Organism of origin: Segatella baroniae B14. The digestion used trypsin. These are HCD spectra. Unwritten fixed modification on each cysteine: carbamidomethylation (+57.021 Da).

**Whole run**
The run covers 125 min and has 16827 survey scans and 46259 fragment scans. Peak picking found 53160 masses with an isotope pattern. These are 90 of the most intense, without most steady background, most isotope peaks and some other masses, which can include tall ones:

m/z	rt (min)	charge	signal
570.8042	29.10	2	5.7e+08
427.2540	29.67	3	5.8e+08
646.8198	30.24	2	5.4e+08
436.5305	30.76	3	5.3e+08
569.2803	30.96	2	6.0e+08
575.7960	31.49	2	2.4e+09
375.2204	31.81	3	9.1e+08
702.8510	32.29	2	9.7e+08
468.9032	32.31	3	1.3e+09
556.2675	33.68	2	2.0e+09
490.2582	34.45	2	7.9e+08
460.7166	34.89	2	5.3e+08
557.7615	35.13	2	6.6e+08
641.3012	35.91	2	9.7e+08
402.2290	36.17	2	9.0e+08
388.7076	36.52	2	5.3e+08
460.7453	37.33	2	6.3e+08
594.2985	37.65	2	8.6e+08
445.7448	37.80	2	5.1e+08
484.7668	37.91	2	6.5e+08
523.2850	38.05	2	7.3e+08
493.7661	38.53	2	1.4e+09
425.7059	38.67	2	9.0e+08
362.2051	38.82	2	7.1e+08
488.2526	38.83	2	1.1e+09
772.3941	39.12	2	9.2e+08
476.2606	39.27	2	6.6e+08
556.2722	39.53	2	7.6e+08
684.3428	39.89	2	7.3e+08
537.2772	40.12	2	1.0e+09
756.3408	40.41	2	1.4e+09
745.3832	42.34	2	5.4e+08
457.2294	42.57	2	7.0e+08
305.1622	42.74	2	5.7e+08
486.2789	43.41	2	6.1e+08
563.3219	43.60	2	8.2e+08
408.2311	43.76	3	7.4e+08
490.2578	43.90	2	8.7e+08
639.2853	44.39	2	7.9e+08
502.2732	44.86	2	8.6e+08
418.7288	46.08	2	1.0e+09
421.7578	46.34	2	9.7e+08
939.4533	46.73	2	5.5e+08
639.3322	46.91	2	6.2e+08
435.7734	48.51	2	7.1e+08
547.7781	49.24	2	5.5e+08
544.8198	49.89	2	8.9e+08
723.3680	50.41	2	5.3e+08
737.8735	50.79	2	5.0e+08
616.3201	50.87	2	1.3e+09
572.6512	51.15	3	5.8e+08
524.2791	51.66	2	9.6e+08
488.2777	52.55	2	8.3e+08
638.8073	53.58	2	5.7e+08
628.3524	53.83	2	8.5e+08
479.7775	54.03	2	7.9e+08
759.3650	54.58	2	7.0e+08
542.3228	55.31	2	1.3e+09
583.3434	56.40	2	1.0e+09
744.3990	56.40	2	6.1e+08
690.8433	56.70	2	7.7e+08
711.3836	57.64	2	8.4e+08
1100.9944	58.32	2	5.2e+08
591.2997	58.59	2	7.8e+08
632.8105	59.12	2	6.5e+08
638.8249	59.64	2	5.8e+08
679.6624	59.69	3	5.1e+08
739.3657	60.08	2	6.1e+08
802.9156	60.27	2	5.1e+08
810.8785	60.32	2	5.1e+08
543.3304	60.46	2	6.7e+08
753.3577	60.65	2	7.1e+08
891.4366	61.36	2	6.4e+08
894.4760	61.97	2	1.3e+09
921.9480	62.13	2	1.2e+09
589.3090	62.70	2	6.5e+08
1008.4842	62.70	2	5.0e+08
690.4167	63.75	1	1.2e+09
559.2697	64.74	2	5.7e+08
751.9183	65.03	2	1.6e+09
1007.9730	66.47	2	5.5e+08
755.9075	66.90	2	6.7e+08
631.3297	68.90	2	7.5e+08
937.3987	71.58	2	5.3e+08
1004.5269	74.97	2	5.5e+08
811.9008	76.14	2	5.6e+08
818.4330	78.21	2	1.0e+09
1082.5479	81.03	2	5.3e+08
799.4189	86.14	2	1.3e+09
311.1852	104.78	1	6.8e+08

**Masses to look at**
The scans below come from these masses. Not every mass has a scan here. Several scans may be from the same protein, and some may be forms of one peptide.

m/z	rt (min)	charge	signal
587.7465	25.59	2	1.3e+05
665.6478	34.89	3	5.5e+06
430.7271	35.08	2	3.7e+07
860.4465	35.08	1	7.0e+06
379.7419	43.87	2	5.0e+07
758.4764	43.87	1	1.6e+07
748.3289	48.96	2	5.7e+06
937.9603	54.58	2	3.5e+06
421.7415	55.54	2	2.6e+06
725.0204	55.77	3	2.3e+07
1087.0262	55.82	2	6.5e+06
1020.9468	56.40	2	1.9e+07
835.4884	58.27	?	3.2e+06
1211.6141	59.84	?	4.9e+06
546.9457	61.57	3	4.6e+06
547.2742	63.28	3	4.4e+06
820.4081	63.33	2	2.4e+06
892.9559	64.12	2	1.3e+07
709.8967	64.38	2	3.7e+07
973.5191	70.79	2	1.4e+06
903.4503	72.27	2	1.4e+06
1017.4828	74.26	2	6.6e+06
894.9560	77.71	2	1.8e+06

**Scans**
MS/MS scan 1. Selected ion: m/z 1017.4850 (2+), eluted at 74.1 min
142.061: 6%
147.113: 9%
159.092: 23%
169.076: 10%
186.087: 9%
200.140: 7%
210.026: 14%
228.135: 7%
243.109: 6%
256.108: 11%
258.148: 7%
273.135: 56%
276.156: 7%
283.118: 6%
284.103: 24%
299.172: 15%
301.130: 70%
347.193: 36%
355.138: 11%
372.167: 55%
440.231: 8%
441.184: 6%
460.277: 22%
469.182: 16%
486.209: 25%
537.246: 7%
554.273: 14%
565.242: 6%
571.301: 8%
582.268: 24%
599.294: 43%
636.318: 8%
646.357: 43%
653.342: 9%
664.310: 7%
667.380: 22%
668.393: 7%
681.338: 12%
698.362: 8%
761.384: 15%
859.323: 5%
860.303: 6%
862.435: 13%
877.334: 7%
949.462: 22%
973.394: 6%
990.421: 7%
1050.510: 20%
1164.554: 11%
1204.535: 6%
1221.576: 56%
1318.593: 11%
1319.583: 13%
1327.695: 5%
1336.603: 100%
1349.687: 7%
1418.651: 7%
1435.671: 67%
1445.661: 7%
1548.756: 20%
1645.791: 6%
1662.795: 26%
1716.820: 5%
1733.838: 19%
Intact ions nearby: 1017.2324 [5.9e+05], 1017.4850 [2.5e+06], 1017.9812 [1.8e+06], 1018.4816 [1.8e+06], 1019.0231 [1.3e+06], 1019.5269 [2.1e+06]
Assigned peaks:
147.113	y1 +K
276.156	y2 +E
347.193	y3 +A
460.277	y4 +I
646.357	y5 +W
761.384	y6 +D
862.435	y7 +T
949.462	y8 +S
1050.510	y9 +T
1164.554	y10 +N
1221.576	y11 +G
1336.603	y12 +D
1435.671	y13 +V
1548.756	y14 +L
1662.795	y15 +N
1733.838	y16 +A
301.130	b2 +NW
372.167	b3 +A
486.209	b4 +N
599.294	b5 +L
698.362	b6 +V
258.148	y2-18
1318.593	y12-18
1319.583	y12-17
1418.651	y13-17
1716.820	y16-17
283.118	b2-18
284.103	b2-17
355.138	b3-17
469.182	b4-17
582.268	b5-17
681.338	b6-17
273.135	a2
571.301	a5
186.087	AN internal
200.140	NL-28 internal
228.135	NL internal
299.172	ANL internal
159.092	Imm-W
Putative peptide: NWANLVDGNTSTDWIAEK, probability 99%
Protein: Uncharacterized protein (PBR_2752, D8DZ39, Segatella baroniae)

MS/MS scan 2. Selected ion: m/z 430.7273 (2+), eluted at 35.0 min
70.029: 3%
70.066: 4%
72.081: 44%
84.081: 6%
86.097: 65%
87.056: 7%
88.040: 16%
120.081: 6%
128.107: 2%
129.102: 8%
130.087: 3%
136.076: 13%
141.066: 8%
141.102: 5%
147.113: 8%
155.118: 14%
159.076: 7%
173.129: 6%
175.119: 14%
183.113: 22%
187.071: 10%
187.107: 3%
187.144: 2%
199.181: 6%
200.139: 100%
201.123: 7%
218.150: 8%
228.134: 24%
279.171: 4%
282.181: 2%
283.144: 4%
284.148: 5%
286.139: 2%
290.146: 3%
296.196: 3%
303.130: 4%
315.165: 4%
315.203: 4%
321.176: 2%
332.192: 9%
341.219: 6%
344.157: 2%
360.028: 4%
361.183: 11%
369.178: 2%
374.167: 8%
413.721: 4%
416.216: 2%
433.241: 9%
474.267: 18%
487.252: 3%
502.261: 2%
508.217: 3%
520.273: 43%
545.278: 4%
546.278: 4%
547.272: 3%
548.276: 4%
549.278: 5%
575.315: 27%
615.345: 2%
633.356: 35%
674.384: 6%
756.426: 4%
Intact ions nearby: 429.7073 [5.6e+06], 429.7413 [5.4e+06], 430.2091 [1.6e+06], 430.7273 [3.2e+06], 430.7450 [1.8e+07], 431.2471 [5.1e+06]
Assigned peaks:
175.119	y1 +R
290.146	y2 +D
361.183	y3 +A
474.267	y4 +L
575.315	y5 +T
674.384	y6 +V
187.071	b2 +AD
286.139	b3 +V
344.157	y3-17
369.178	b4-18
159.076	a2
72.081	Imm-V
86.097	Imm-L/I
88.040	Imm-D
Putative peptide: ADVTLADR, probability 99%
Protein: Uncharacterized protein (PBR_2752, D8DZ39, Segatella baroniae)
Looks chimeric with: NLISTNAK (2+, m/z 430.75): y1 147.113, y2 218.150, b2 228.134, y3 332.192, b3 341.219, y4 433.241, y5 520.273, y6 633.356

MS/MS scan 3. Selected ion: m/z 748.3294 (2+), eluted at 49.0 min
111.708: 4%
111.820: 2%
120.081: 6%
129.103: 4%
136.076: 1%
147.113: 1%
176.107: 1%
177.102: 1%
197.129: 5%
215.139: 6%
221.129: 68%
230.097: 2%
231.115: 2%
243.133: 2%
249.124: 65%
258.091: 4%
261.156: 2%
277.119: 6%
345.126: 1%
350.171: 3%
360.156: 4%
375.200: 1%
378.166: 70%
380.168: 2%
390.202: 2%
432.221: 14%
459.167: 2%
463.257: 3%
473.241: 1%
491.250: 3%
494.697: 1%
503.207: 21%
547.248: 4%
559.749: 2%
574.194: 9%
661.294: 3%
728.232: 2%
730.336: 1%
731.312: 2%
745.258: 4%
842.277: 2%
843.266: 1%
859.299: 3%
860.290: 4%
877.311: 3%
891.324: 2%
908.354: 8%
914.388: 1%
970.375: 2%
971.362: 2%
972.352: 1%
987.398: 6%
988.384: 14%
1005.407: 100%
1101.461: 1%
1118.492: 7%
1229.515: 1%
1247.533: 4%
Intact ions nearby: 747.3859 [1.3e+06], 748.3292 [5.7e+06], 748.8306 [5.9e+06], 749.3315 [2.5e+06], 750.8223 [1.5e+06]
Assigned peaks:
147.113	y1 +K
261.156	y2 +N
375.200	y3 +N
432.221	y4 +G
547.248	y5 +D
661.294	y6 +N
908.354	y8 +CS
1005.407	y9 +P
503.207	y9^2
1118.492	y10 +I
559.749	y10^2
1247.533	y11 +E
249.124	b2 +TF
378.166	b3 +E
491.250	b4 +I
129.103	y1-18
891.324	y8-17
987.398	y9-18
988.384	y9-17
494.697	y9-17^2
1101.461	y10-17
1229.515	y11-18
231.115	b2-18
360.156	b3-18
473.241	b4-18
221.129	a2
350.171	a3
463.257	a4
215.139	EI-28 internal
230.097	PC-28 internal
243.133	EI internal
258.091	PC internal
277.119	FE internal
345.126	PCS internal
390.202	FEI internal
459.167	PCSN internal
574.194	PCSND internal
120.081	Imm-F
Putative peptide: TFEIPCSNDGNNK, probability 99%
Protein: Uncharacterized protein (PBR_2752, D8DZ39, Segatella baroniae)

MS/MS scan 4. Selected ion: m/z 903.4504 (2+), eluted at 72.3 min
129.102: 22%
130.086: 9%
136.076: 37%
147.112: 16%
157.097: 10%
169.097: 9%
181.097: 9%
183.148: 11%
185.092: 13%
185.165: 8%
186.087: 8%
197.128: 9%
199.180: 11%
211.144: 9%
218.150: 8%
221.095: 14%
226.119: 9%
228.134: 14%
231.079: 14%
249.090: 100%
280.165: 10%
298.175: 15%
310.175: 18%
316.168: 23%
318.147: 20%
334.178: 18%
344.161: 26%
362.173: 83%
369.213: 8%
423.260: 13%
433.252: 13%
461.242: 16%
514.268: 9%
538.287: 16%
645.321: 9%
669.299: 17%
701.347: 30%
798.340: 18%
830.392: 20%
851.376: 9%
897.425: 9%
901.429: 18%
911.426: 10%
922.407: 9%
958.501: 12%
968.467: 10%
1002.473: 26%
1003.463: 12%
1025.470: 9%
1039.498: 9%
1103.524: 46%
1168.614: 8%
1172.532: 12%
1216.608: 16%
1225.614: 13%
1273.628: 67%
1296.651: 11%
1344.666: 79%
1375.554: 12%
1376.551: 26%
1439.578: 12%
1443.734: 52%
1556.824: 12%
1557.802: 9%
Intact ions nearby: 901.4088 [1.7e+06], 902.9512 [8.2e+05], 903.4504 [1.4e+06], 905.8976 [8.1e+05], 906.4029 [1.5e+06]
Assigned peaks:
147.112	y1 +K
310.175	y2 +Y
423.260	y3 +L
538.287	y4 +D
701.347	y5 +Y
830.392	y6 +E
901.429	y7 +A
1002.473	y8 +T
1103.524	y9 +T
1216.608	y10 +L
1273.628	y11 +G
1344.666	y12 +A
1443.734	y13 +V
1556.824	y14 +I
249.090	b2 +M[Oxidation]T
362.173	b3 +I
461.242	b4 +V
129.102	y1-18
130.086	y1-17
185.092	b2-64
231.079	b2-18
298.175	b3-64
344.161	b3-18
514.268	b5-18
221.095	a2
334.178	a3
228.134	VAG internal
136.076	Imm-Y
Putative peptide: M[Oxidation]TIVAGLTTAEYDLYK at M+1, probability 99%
Protein: 1,4-beta-D-endoglucanase (PBR_0367, D8DY18, Segatella baroniae)

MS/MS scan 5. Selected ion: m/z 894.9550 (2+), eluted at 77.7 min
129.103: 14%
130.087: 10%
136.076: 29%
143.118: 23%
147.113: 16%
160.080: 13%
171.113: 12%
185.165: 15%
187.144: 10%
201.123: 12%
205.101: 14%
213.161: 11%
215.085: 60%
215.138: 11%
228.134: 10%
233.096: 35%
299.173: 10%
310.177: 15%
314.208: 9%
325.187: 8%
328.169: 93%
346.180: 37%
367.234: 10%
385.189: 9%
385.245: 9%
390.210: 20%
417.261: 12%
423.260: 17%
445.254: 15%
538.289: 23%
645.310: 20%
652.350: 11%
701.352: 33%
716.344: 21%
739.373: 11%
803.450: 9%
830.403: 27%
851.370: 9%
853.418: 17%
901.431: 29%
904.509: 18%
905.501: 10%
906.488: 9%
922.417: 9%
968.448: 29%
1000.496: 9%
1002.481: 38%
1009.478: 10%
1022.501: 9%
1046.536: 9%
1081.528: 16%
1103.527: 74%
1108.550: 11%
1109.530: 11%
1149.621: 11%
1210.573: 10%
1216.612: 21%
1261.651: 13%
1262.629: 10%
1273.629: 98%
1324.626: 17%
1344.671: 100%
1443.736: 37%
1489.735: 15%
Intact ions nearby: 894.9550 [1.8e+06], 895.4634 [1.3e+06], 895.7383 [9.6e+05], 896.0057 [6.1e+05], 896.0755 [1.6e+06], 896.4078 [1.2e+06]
Assigned peaks:
147.113	y1 +K
310.177	y2 +Y
423.260	y3 +L
538.289	y4 +D
701.352	y5 +Y
830.403	y6 +E
901.431	y7 +A
1002.481	y8 +T
1103.527	y9 +T
1216.612	y10 +L
1273.629	y11 +G
1344.671	y12 +A
1443.736	y13 +V
233.096	b2 +MT
346.180	b3 +I
445.254	b4 +V
129.103	y1-18
130.087	y1-17
215.085	b2-18
328.169	b3-18
205.101	a2
143.118	VA-28 internal
171.113	VA internal
185.165	IV-28 internal
187.144	TI-28 internal
213.161	IV internal
215.138	TI internal
228.134	VAG internal
314.208	TIV internal
385.245	TIVA internal
136.076	Imm-Y
Putative peptide: MTIVAGLTTAEYDLYK, probability 99%
Protein: 1,4-beta-D-endoglucanase (PBR_0367, D8DY18, Segatella baroniae)
Looks chimeric with: NSVGSGAYDYSFLNELDNSYVSQR (3+, m/z 895.74): y3 390.210, y6 739.373, y7 853.418, y8 968.448, y9 1081.528, y10 1210.573

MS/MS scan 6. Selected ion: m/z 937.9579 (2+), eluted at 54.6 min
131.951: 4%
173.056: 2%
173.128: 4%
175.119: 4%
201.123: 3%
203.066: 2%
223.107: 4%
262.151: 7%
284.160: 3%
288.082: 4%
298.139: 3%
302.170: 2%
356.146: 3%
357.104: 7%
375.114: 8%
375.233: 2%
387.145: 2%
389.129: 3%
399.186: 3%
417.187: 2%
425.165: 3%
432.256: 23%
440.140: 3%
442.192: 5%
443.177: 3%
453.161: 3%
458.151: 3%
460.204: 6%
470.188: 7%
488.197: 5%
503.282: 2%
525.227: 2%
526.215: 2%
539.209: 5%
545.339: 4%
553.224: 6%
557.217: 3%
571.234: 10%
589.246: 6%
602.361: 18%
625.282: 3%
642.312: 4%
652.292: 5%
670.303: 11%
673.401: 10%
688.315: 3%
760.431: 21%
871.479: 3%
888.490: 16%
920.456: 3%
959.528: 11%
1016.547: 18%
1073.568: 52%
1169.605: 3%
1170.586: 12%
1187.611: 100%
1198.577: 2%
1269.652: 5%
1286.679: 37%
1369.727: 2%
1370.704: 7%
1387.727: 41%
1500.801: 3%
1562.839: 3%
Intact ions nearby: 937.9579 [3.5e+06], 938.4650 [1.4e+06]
Assigned peaks:
175.119	y1 +R
262.151	y2 +S
375.233	y3 +L
432.256	y4 +G
545.339	y5 +I
602.361	y6 +G
673.401	y7 +A
760.431	y8 +S
888.490	y9 +Q
959.528	y10 +A
1016.547	y11 +G
1073.568	y12 +G
1187.611	y13 +N
1286.679	y14 +V
1387.727	y15 +T
1500.801	y16 +L
173.056	b2 +GD
288.082	b3 +D
375.114	b4 +S
488.197	b5 +L
589.246	b6 +T
688.315	b7 +V
1169.605	y13-18
1170.586	y13-17
1269.652	y14-17
1369.727	y15-18
1370.704	y15-17
357.104	b4-18
470.188	b5-18
571.234	b6-18
670.303	b7-18
460.204	a5
173.128	SL-28 internal
201.123	SL internal
203.066	DS internal
284.160	SLT-18 internal
302.170	SLT internal
Putative peptide: GDDSLTVNGGAQSAGIGLSR, probability 90%
Protein: Uncharacterized protein (PBR_2752, D8DZ39, Segatella baroniae)

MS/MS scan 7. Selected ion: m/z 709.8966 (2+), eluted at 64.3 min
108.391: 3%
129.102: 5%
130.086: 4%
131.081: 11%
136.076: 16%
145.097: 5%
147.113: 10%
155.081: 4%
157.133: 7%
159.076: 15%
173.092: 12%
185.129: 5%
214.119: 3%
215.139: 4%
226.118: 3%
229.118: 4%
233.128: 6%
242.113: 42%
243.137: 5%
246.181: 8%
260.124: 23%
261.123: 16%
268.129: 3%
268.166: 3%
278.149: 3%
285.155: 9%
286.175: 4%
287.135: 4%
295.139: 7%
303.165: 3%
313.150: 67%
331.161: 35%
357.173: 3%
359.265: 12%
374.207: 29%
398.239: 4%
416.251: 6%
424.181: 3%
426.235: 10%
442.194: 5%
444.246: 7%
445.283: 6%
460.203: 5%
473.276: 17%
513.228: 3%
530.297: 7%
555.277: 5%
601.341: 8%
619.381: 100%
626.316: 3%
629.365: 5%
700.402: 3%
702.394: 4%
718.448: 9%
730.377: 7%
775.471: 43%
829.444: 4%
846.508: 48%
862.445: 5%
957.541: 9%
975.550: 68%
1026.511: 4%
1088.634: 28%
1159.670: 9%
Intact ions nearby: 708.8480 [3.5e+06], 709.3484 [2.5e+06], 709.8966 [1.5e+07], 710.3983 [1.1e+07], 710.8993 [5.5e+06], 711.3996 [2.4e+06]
Assigned peaks:
147.113	y1 +K
246.181	y2 +V
359.265	y3 +L
619.381	y5 +PY
718.448	y6 +V
775.471	y7 +G
846.508	y8 +A
975.550	y9 +E
1088.634	y10 +I
1159.670	y11 +A
159.076	b2 +SA
260.124	b3 +T
331.161	b4 +A
444.246	b5 +I
129.102	y1-18
130.086	y1-17
957.541	y9-18
242.113	b3-18
313.150	b4-18
426.235	b5-18
555.277	b6-18
626.316	b7-18
131.081	a2
303.165	a4
416.251	a5
145.097	AT-28 internal
155.081	AT-18 internal
157.133	AI-28 internal
173.092	AT internal
185.129	AI internal
233.128	PY-28 internal
261.123	PY internal
268.166	TAI-18 internal
286.175	TAI internal
374.207	PYL internal
473.276	VPYL internal
136.076	Imm-Y
Putative peptide: SATAIEAGVPYLVK, probability 99%
Protein: Uncharacterized protein (PBR_2752, D8DZ39, Segatella baroniae)

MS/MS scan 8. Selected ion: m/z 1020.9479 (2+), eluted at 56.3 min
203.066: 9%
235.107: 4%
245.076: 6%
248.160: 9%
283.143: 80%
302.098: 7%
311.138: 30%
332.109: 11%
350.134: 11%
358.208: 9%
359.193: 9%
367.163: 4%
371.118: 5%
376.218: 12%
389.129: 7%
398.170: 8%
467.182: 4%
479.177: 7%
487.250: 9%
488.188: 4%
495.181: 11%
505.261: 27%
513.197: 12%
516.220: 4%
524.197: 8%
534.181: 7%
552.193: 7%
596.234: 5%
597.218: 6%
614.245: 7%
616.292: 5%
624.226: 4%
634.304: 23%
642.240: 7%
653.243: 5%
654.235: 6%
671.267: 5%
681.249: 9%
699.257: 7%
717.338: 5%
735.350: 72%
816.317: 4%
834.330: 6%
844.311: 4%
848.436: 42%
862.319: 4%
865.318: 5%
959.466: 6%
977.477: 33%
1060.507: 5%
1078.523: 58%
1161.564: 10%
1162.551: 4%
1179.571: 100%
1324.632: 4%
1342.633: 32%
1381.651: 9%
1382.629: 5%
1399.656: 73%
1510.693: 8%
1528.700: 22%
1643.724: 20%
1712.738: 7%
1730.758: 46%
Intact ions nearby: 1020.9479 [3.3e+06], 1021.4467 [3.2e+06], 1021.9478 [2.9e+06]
Assigned peaks:
248.160	y2 +TK
376.218	y3 +Q
505.261	y4 +E
634.304	y5 +E
735.350	y6 +T
848.436	y7 +I
977.477	y8 +E
1078.523	y9 +T
1179.571	y10 +T
1342.633	y11 +Y
1399.656	y12 +G
1528.700	y13 +E
1643.724	y14 +D
1730.758	y15 +S
311.138	b2 +YF
398.170	b3 +S
513.197	b4 +D
642.240	b5 +E
699.257	b6 +G
862.319	b7 +Y
358.208	y3-18
359.193	y3-17
487.250	y4-18
616.292	y5-18
717.338	y6-18
959.466	y8-18
1060.507	y9-18
1161.564	y10-18
1162.551	y10-17
1324.632	y11-18
1381.651	y12-18
1382.629	y12-17
1510.693	y13-18
1712.738	y15-18
495.181	b4-18
624.226	b5-18
681.249	b6-18
844.311	b7-18
283.143	a2
614.245	a5
671.267	a6
834.330	a7
203.066	SD internal
235.107	FS internal
245.076	DE internal
302.098	DEG internal
332.109	SDE internal
350.134	FSD internal
389.129	SDEG internal
479.177	FSDE internal
Putative peptide: YFSDEGYTTEITEEQTK, probability 99%
Protein: Uncharacterized protein (PBR_2752, D8DZ39, Segatella baroniae)

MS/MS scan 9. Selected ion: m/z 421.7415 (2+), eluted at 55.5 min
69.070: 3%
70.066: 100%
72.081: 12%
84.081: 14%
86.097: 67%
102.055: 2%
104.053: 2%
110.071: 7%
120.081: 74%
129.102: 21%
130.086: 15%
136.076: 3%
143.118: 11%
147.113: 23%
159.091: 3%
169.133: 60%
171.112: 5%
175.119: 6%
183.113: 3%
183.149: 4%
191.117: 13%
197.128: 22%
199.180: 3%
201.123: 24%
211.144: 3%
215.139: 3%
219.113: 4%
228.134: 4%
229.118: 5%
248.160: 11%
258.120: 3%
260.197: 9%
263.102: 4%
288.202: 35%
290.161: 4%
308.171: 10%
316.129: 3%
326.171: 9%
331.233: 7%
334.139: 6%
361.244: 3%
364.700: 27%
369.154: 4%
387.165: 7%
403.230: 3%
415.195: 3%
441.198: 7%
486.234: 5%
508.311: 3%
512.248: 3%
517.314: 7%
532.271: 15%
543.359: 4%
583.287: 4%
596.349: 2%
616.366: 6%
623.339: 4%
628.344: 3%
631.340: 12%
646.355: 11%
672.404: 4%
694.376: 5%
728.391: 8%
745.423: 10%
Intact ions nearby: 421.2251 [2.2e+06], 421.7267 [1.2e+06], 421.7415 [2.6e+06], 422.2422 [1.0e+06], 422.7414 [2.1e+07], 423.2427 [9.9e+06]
Assigned peaks:
147.113	y1 +K
260.197	y2 +L
331.233	y3 +A
517.314	y4 +W
646.355	y5 +E
745.423	y6 +V
197.128	b2 +PV
326.171	b3 +E
512.248	b4 +W
583.287	b5 +A
129.102	y1-18
130.086	y1-17
628.344	y5-18
728.391	y6-17
364.700	y6-17^2
169.133	a2
201.123	VE-28 internal
229.118	VE internal
316.129	EW internal
369.154	EWA-18 internal
387.165	EWA internal
415.195	VEW internal
486.234	VEWA internal
70.066	Imm-P
72.081	Imm-V
84.081	Imm-K-17
86.097	Imm-L/I
102.055	Imm-E
159.091	Imm-W
Putative peptide: PVEWALK, probability 99%
Protein: Uncharacterized protein (PBR_2752, D8DZ39, Segatella baroniae)

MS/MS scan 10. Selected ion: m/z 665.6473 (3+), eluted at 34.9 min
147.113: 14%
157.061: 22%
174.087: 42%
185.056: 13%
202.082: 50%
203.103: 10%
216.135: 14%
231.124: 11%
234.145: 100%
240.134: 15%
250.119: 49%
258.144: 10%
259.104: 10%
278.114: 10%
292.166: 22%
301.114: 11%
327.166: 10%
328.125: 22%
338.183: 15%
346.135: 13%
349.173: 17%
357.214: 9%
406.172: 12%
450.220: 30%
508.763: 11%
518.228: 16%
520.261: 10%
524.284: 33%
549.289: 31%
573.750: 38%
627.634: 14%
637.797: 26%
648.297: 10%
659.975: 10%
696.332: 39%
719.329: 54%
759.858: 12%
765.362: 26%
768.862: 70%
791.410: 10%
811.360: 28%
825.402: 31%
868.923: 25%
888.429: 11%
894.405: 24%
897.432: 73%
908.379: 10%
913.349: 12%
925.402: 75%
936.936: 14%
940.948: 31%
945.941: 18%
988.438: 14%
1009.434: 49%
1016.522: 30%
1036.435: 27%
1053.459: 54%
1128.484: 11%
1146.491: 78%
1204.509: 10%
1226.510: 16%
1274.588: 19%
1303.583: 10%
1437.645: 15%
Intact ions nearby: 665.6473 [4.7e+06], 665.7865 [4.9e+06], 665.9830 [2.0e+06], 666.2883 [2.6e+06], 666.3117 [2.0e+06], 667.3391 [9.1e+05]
Assigned peaks:
147.113	y1 +K
234.145	y2 +S
349.173	y3 +D
450.220	y4 +T
549.289	y5 +V
765.362	y7 +TD
894.405	y8 +E
1009.434	y9 +D
1146.491	y10 +H
573.750	y10^2
1274.588	y11 +K
637.797	y11^2
1437.645	y12 +Y
719.329	y12^2
768.862	y13^2 +V
825.402	y14^2 +I
868.923	y15^2 +S
897.432	y16^2 +G
940.948	y17^2 +S
627.634	y17^3
202.082	b2 +NS
259.104	b3 +G
346.135	b4 +S
216.135	y2-18
1128.484	y10-18
759.858	y13-18^2
888.429	y16-18^2
185.056	b2-17
328.125	b4-18
174.087	a2
659.975	p-17^3
240.134	GSI-18 internal
258.144	GSI internal
292.166	YK internal
357.214	GSIV internal
Putative peptide: NSGSIVYKHDETDVTDSK, probability 99%
Protein: Uncharacterized protein (PBR_2752, D8DZ39, Segatella baroniae)
Looks chimeric with: NYQNDGDSVYR (2+, m/z 665.79): b2 278.114, y2 338.183, b3 406.172, y4 524.284, y6 696.332, y7 811.360, y8 925.402, y9 1053.459

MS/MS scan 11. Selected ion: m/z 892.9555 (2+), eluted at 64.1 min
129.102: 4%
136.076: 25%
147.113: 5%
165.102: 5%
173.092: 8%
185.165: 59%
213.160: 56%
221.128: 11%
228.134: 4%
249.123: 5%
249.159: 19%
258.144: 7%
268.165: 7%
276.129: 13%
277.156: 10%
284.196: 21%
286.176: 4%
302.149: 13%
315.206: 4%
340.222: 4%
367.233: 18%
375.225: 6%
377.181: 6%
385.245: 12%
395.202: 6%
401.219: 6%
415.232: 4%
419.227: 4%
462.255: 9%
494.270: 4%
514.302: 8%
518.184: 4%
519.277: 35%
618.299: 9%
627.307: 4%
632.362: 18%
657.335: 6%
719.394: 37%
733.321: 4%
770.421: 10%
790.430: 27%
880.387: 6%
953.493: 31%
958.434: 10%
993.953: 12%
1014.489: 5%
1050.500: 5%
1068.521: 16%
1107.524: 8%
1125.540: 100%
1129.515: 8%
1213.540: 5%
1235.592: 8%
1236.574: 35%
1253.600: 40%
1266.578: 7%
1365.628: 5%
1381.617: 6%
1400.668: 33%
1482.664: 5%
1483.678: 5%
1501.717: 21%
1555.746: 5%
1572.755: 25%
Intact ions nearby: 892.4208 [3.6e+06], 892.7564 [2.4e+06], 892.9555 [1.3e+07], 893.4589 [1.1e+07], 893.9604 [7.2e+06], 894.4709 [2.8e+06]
Assigned peaks:
147.113	y1 +K
375.225	y3 +VE
462.255	y4 +S
519.277	y5 +G
632.362	y6 +L
719.394	y7 +S
790.430	y8 +A
953.493	y9 +Y
1068.521	y10 +D
1125.540	y11 +G
1253.600	y12 +Q
627.307	y12^2
1400.668	y13 +F
1501.717	y14 +T
1572.755	y15 +A
213.160	b2 +VI
284.196	b3 +A
385.245	b4 +T
129.102	y1-18
258.144	y2-18
1107.524	y11-18
1235.592	y12-18
1236.574	y12-17
618.299	y12-18^2
367.233	b4-18
514.302	b5-18
185.165	a2
173.092	AT internal
221.128	TF-28 internal
249.123	TF internal
268.165	IAT-18 internal
286.176	IAT internal
377.181	TFQ internal
136.076	Imm-Y
Putative peptide: VIATFQGDYASLGSVEK, probability 99%
Protein: Uncharacterized protein (PBR_2752, D8DZ39, Segatella baroniae)
Looks chimeric with: LYANNLAGVNYTNHDEDIYVGYR (3+, m/z 892.09): b2 277.156, y3 395.202, y4 494.270, y5 657.335, y6 770.421, y8 1014.489, y9 1129.515, y10 1266.578

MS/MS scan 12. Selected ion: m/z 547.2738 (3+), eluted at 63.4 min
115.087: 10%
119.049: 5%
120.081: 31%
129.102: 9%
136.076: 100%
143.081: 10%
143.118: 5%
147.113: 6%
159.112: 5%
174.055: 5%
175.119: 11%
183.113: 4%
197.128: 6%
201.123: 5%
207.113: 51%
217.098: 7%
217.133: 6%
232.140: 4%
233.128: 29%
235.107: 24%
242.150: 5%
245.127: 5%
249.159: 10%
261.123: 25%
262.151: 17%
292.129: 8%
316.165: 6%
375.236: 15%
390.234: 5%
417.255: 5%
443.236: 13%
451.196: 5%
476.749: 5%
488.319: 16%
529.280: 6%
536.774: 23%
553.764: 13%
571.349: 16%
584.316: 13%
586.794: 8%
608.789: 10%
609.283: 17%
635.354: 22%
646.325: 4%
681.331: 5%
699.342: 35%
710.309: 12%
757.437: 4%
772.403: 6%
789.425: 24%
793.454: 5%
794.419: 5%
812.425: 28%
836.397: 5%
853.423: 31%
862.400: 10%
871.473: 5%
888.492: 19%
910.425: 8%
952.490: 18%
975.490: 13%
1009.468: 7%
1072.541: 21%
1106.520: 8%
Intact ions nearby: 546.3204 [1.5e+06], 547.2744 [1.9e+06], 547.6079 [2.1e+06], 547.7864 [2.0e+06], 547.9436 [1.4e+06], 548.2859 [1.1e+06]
Assigned peaks:
147.113	y1 +K
390.234	y4 +TAA
584.316	y6 +GH
699.342	y7 +N[Deamidated]
812.425	y8 +I
975.490	y9 +Y
1072.541	y10 +P
536.774	y10^2
235.107	b2 +AY
129.102	y1-18
201.123	y2-17
681.331	y7-18
794.419	y8-18
217.098	b2-18
451.196	b4-18
207.113	a2
115.087	AA-28 internal
143.081	AA internal
197.128	VP internal
233.128	PY-28 internal
261.123	PY internal
120.081	Imm-F
136.076	Imm-Y
Putative peptide: AYFSVPYIN[Deamidated]GHTAAK, probability 99%
Protein: Uncharacterized protein (PBR_2752, D8DZ39, Segatella baroniae)

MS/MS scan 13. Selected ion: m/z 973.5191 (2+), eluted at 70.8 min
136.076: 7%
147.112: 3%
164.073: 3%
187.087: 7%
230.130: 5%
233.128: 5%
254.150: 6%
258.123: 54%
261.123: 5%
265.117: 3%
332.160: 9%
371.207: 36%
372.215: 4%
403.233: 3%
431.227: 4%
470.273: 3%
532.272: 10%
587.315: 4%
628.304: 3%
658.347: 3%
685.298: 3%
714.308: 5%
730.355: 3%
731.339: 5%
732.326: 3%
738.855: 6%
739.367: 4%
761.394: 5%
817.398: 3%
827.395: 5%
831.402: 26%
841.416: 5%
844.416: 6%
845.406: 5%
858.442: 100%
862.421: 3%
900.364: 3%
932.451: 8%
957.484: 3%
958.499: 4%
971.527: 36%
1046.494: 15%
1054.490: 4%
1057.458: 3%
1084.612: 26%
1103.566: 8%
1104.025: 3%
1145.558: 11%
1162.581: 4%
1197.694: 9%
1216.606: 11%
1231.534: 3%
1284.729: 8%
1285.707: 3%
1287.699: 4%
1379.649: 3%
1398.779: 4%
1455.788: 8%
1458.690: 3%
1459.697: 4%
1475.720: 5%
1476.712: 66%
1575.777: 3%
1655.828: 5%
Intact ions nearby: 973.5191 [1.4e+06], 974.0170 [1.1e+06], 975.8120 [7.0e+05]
Assigned peaks:
761.394	y7
858.442	y8 +P
971.527	y9 +I
1084.612	y10 +I
1197.694	y11 +L
1284.729	y12 +S
1398.779	y13 +N
1455.788	y14 +G
841.416	y8-17
731.339	b7-18
732.326	b7-17
844.416	b8-18
845.406	b8-17
Putative peptide: LTFEGNSLIIPGSSNQIR, probability 90%
Protein: 1,4-beta-D-endoglucanase (PBR_0367, D8DY18, Segatella baroniae)
Looks chimeric with: AWLVPYAVNTPACQEVK (2+, m/z 973.49): y1 147.112, b2 258.123, b3 371.207, b4 470.273, y7 831.402, y8 932.451, y9 1046.494, y10 1145.558, y11 1216.606, y13 1476.712, y14 1575.777

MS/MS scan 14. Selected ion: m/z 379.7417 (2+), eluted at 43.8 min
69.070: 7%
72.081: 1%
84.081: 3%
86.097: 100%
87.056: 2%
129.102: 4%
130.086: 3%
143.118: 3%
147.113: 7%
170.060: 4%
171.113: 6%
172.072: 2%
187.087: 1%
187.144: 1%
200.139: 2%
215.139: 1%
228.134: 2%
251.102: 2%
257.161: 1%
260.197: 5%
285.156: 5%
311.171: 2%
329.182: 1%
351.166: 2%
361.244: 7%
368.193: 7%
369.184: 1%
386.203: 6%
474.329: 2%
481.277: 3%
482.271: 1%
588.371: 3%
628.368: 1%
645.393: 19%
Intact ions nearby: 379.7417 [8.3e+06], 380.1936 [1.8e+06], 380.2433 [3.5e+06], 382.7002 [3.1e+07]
Assigned peaks:
147.113	y1 +K
260.197	y2 +I
361.244	y3 +T
474.329	y4 +I
588.371	y5 +N
645.393	y6 +G
171.113	b2 +IG
285.156	b3 +N
129.102	y1-18
130.086	y1-17
628.368	y6-17
481.277	b5-18
143.118	a2
257.161	a3
172.072	GN internal
187.144	IT-28 internal
200.139	NI-28 internal
215.139	IT internal
228.134	NI internal
311.171	NIT-18 internal
329.182	NIT internal
386.203	GNIT internal
84.081	Imm-K-17
86.097	Imm-L/I
87.056	Imm-N
Putative peptide: IGNITIK, probability 99%
Protein: Uncharacterized protein (PBR_2752, D8DZ39, Segatella baroniae)

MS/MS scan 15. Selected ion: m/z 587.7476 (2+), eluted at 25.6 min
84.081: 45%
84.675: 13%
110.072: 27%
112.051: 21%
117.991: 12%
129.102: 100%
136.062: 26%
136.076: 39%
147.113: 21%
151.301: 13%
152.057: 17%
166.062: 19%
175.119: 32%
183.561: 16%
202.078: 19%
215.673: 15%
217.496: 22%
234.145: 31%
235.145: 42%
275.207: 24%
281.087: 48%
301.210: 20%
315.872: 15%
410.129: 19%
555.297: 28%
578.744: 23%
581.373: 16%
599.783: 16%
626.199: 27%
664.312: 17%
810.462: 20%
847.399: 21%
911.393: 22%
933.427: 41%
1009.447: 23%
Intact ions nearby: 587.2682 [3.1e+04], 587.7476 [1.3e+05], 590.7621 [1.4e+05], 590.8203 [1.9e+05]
Against scan 10, this peptide measures about 820.44 Da lighter. The peaks in common include scan 10's y1, y2 and y9.
Assigned peaks:
147.113	y1 +K
234.145	y2 +S
664.312	y6
1009.447	y9 +DET
166.062	b1 +[Formyl]-H
281.087	b2 +D
410.129	b3 +E
626.199	b5 +TD
129.102	y1-18
578.744	p-18^2
84.081	Imm-K-17
110.072	Imm-H
Putative peptide: [Formyl]-HDETDVTDSK, probability 90%
Protein: Uncharacterized protein (PBR_2752, D8DZ39, Segatella baroniae)

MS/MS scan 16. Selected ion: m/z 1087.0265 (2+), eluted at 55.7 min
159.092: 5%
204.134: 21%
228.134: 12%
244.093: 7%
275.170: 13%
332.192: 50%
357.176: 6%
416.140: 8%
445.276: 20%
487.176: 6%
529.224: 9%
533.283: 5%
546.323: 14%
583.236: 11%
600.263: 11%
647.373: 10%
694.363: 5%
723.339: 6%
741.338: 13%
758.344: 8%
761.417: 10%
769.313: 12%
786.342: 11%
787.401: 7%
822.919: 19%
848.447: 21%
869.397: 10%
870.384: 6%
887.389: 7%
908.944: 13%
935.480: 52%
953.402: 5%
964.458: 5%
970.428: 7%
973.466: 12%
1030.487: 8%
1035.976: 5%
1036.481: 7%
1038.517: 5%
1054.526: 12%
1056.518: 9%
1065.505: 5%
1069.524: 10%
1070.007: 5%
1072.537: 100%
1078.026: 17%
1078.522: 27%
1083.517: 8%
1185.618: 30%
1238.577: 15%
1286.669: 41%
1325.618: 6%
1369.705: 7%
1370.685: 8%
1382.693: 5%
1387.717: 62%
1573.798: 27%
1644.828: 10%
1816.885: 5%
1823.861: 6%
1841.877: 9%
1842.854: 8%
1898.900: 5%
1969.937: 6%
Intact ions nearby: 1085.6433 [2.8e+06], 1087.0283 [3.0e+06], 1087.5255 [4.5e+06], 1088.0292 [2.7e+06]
Assigned peaks:
204.134	y2 +GK
275.170	y3 +A
332.192	y4 +G
445.276	y5 +L
546.323	y6 +T
647.373	y7 +T
761.417	y8 +N
848.447	y9 +S
935.480	y10 +S
1072.537	y11 +H
1185.618	y12 +I
1286.669	y13 +T
1387.717	y14 +T
694.363	y14^2
1573.798	y15 +W
787.401	y15^2
1644.828	y16 +A
822.919	y16^2
1816.885	y18 +GD
908.944	y18^2
973.466	y19^2 +E
1030.487	y20^2 +N
228.134	b2 +LN
357.176	b3 +E
529.224	b5 +GD
600.263	b6 +A
786.342	b7 +W
887.389	b8 +T
1238.577	b11 +TIH
1325.618	b12 +S
1841.877	b17
1898.900	b18 +G
1969.937	b19 +A
1054.526	y11-18
1369.705	y14-18
1370.685	y14-17
964.458	y19-18^2
583.236	b6-17
769.313	b7-17
970.428	b9-18
1083.517	b10-18
1823.861	b17-18
758.344	a7
1078.026	p-18^2
1078.522	p-17^2
244.093	NE internal
416.140	NEGD internal
159.092	Imm-W
Putative peptide: LNEGDAWTTIHSSNTTLGAGK, probability 99%
Protein: Uncharacterized protein (PBR_2752, D8DZ39, Segatella baroniae)

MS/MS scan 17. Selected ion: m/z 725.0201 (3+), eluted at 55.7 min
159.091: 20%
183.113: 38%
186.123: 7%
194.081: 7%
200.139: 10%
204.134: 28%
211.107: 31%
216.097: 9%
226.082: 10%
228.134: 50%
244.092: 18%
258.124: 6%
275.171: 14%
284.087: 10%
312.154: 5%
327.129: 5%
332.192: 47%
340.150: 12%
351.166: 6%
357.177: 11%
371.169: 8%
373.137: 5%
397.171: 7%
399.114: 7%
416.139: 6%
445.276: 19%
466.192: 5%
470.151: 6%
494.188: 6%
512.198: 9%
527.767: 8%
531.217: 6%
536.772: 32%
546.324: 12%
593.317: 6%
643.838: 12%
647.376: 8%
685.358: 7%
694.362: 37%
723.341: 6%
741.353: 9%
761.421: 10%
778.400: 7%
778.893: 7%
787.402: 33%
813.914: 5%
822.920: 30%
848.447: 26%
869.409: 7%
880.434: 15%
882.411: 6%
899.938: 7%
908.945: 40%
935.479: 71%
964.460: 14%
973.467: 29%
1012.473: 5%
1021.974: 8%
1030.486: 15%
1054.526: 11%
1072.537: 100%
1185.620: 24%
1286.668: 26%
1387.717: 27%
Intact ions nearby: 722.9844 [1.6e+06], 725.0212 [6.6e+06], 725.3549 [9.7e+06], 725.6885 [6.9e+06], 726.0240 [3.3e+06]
Same neutral mass as scan 16, at another charge and at about the same time. The peaks in common include scan 16's y13, y14, y14^2, y15^2, y16^2, y18^2, y19^2 and y20^2.
Assigned peaks:
204.134	y2 +GK
275.171	y3 +A
332.192	y4 +G
445.276	y5 +L
546.324	y6 +T
647.376	y7 +T
761.421	y8 +N
848.447	y9 +S
935.479	y10 +S
1072.537	y11 +H
536.772	y11^2
1185.620	y12 +I
593.317	y12^2
1286.668	y13 +T
643.838	y13^2
1387.717	y14 +T
694.362	y14^2
787.402	y15^2 +W
822.920	y16^2 +A
880.434	y17^2 +D
908.945	y18^2 +G
973.467	y19^2 +E
1030.486	y20^2 +N
228.134	b2 +LN
357.177	b3 +E
186.123	y2-18
1054.526	y11-18
527.767	y11-18^2
685.358	y14-18^2
778.400	y15-18^2
778.893	y15-17^2
813.914	y16-18^2
899.938	y18-18^2
964.460	y19-18^2
1021.974	y20-17^2
211.107	b2-17
340.150	b3-17
397.171	b4-17
512.198	b5-17
200.139	a2
216.097	NT internal
226.082	NE-18 internal
244.092	NE internal
258.124	AW internal
373.137	EGDA internal
416.139	NEGD internal
159.091	Imm-W
Putative peptide: LNEGDAWTTIHSSNTTLGAGK, probability 99%
Protein: Uncharacterized protein (PBR_2752, D8DZ39, Segatella baroniae)

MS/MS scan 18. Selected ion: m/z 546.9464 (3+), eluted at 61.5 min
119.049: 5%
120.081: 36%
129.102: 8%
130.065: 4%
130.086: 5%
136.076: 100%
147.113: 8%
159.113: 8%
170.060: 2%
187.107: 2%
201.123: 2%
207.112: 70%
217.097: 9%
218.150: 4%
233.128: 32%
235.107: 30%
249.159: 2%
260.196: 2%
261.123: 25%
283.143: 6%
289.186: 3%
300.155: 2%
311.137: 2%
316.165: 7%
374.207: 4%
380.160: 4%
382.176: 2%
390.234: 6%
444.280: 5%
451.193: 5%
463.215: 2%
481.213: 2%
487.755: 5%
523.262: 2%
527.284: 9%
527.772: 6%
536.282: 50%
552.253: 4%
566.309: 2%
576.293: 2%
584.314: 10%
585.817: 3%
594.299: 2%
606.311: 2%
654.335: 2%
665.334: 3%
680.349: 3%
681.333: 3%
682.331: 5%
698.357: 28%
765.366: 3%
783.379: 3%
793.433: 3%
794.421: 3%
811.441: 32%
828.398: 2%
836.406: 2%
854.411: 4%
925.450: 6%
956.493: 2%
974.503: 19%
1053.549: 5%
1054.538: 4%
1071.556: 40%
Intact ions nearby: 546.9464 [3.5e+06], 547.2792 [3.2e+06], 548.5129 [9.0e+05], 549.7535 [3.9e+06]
Compared with scan 12, this peptide measures about 0.98 Da lighter. The peaks in common include that scan's b2, y1, y4 and y6. Shifted by that mass, divided by the ion's charge: scan 12's y7 to 698.357, y8 to 811.441, y9 to 974.503, y10 to 1071.556, y10^2 to 536.282.
Assigned peaks:
147.113	y1 +K
218.150	y2 +A
289.186	y3 +A
390.234	y4 +T
584.314	y6 +GH
698.357	y7 +N
811.441	y8 +I
974.503	y9 +Y
487.755	y9^2
1071.556	y10 +P
536.282	y10^2
585.817	y11^2 +V
235.107	b2 +AY
382.176	b3 +F
665.334	b6 +SVP
828.398	b7 +Y
129.102	y1-18
130.086	y1-17
201.123	y2-17
187.107	y4-17^2
566.309	y6-18
680.349	y7-18
681.333	y7-17
793.433	y8-18
794.421	y8-17
956.493	y9-18
1053.549	y10-18
1054.538	y10-17
527.772	y10-17^2
217.097	b2-18
451.193	b4-18
207.112	a2
233.128	PY-28 internal
261.123	PY internal
283.143	YF-28 internal
311.137	YF internal
374.207	PYI internal
682.331	PYINGH internal
120.081	Imm-F
136.076	Imm-Y
Putative peptide: AYFSVPYINGHTAAK, probability 99%
Protein: Uncharacterized protein (PBR_2752, D8DZ39, Segatella baroniae)

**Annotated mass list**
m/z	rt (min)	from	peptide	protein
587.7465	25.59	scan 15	[Formyl]-HDETDVTDSK	Uncharacterized protein (D8DZ39)
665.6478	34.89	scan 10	NSGSIVYKHDETDVTDSK	Uncharacterized protein (D8DZ39)
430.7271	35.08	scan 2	ADVTLADR	Uncharacterized protein (D8DZ39)
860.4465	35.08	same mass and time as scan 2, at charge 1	ADVTLADR	Uncharacterized protein (D8DZ39)
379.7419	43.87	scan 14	IGNITIK	Uncharacterized protein (D8DZ39)
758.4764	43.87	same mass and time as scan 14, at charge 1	IGNITIK	Uncharacterized protein (D8DZ39)
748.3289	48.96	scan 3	TFEIPCSNDGNNK	Uncharacterized protein (D8DZ39)
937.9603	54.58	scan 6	GDDSLTVNGGAQSAGIGLSR	Uncharacterized protein (D8DZ39)
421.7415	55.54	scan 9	PVEWALK	Uncharacterized protein (D8DZ39)
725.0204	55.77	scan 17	LNEGDAWTTIHSSNTTLGAGK	Uncharacterized protein (D8DZ39)
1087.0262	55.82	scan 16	LNEGDAWTTIHSSNTTLGAGK	Uncharacterized protein (D8DZ39)
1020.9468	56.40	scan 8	YFSDEGYTTEITEEQTK	Uncharacterized protein (D8DZ39)
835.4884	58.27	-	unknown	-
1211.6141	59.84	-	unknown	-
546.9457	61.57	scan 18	AYFSVPYINGHTAAK	Uncharacterized protein (D8DZ39)
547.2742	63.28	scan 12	AYFSVPYIN[Deamidated]GHTAAK	Uncharacterized protein (D8DZ39)
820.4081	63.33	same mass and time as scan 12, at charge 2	AYFSVPYIN[Deamidated]GHTAAK	Uncharacterized protein (D8DZ39)
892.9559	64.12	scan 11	VIATFQGDYASLGSVEK	Uncharacterized protein (D8DZ39)
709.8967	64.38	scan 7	SATAIEAGVPYLVK	Uncharacterized protein (D8DZ39)
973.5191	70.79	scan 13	LTFEGNSLIIPGSSNQIR	1,4-beta-D-endoglucanase (D8DY18)
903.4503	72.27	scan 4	M[Oxidation]TIVAGLTTAEYDLYK at M+1	1,4-beta-D-endoglucanase (D8DY18)
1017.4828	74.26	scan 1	NWANLVDGNTSTDWIAEK	Uncharacterized protein (D8DZ39)
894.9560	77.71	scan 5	MTIVAGLTTAEYDLYK	1,4-beta-D-endoglucanase (D8DY18)

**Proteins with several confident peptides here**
- Scans 1, 2, 3, 6, 7, 8, 9, 10, 11, 12, 14, 15, 16, 17 and 18: 13 peptides of Uncharacterized protein (PBR_2752, D8DZ39, Segatella baroniae). These scans cover residues 68-85, 147-153, 156-189, 293-309, 457-476, 524-530, 577-594, 664-680, 794-801, 858-871 and 956-970 of its 1028 residues.
- Scans 4, 5 and 13: 2 peptides of 1,4-beta-D-endoglucanase (PBR_0367, D8DY18, Segatella baroniae). These scans cover residues 38-53 and 73-90 of its 136 residues.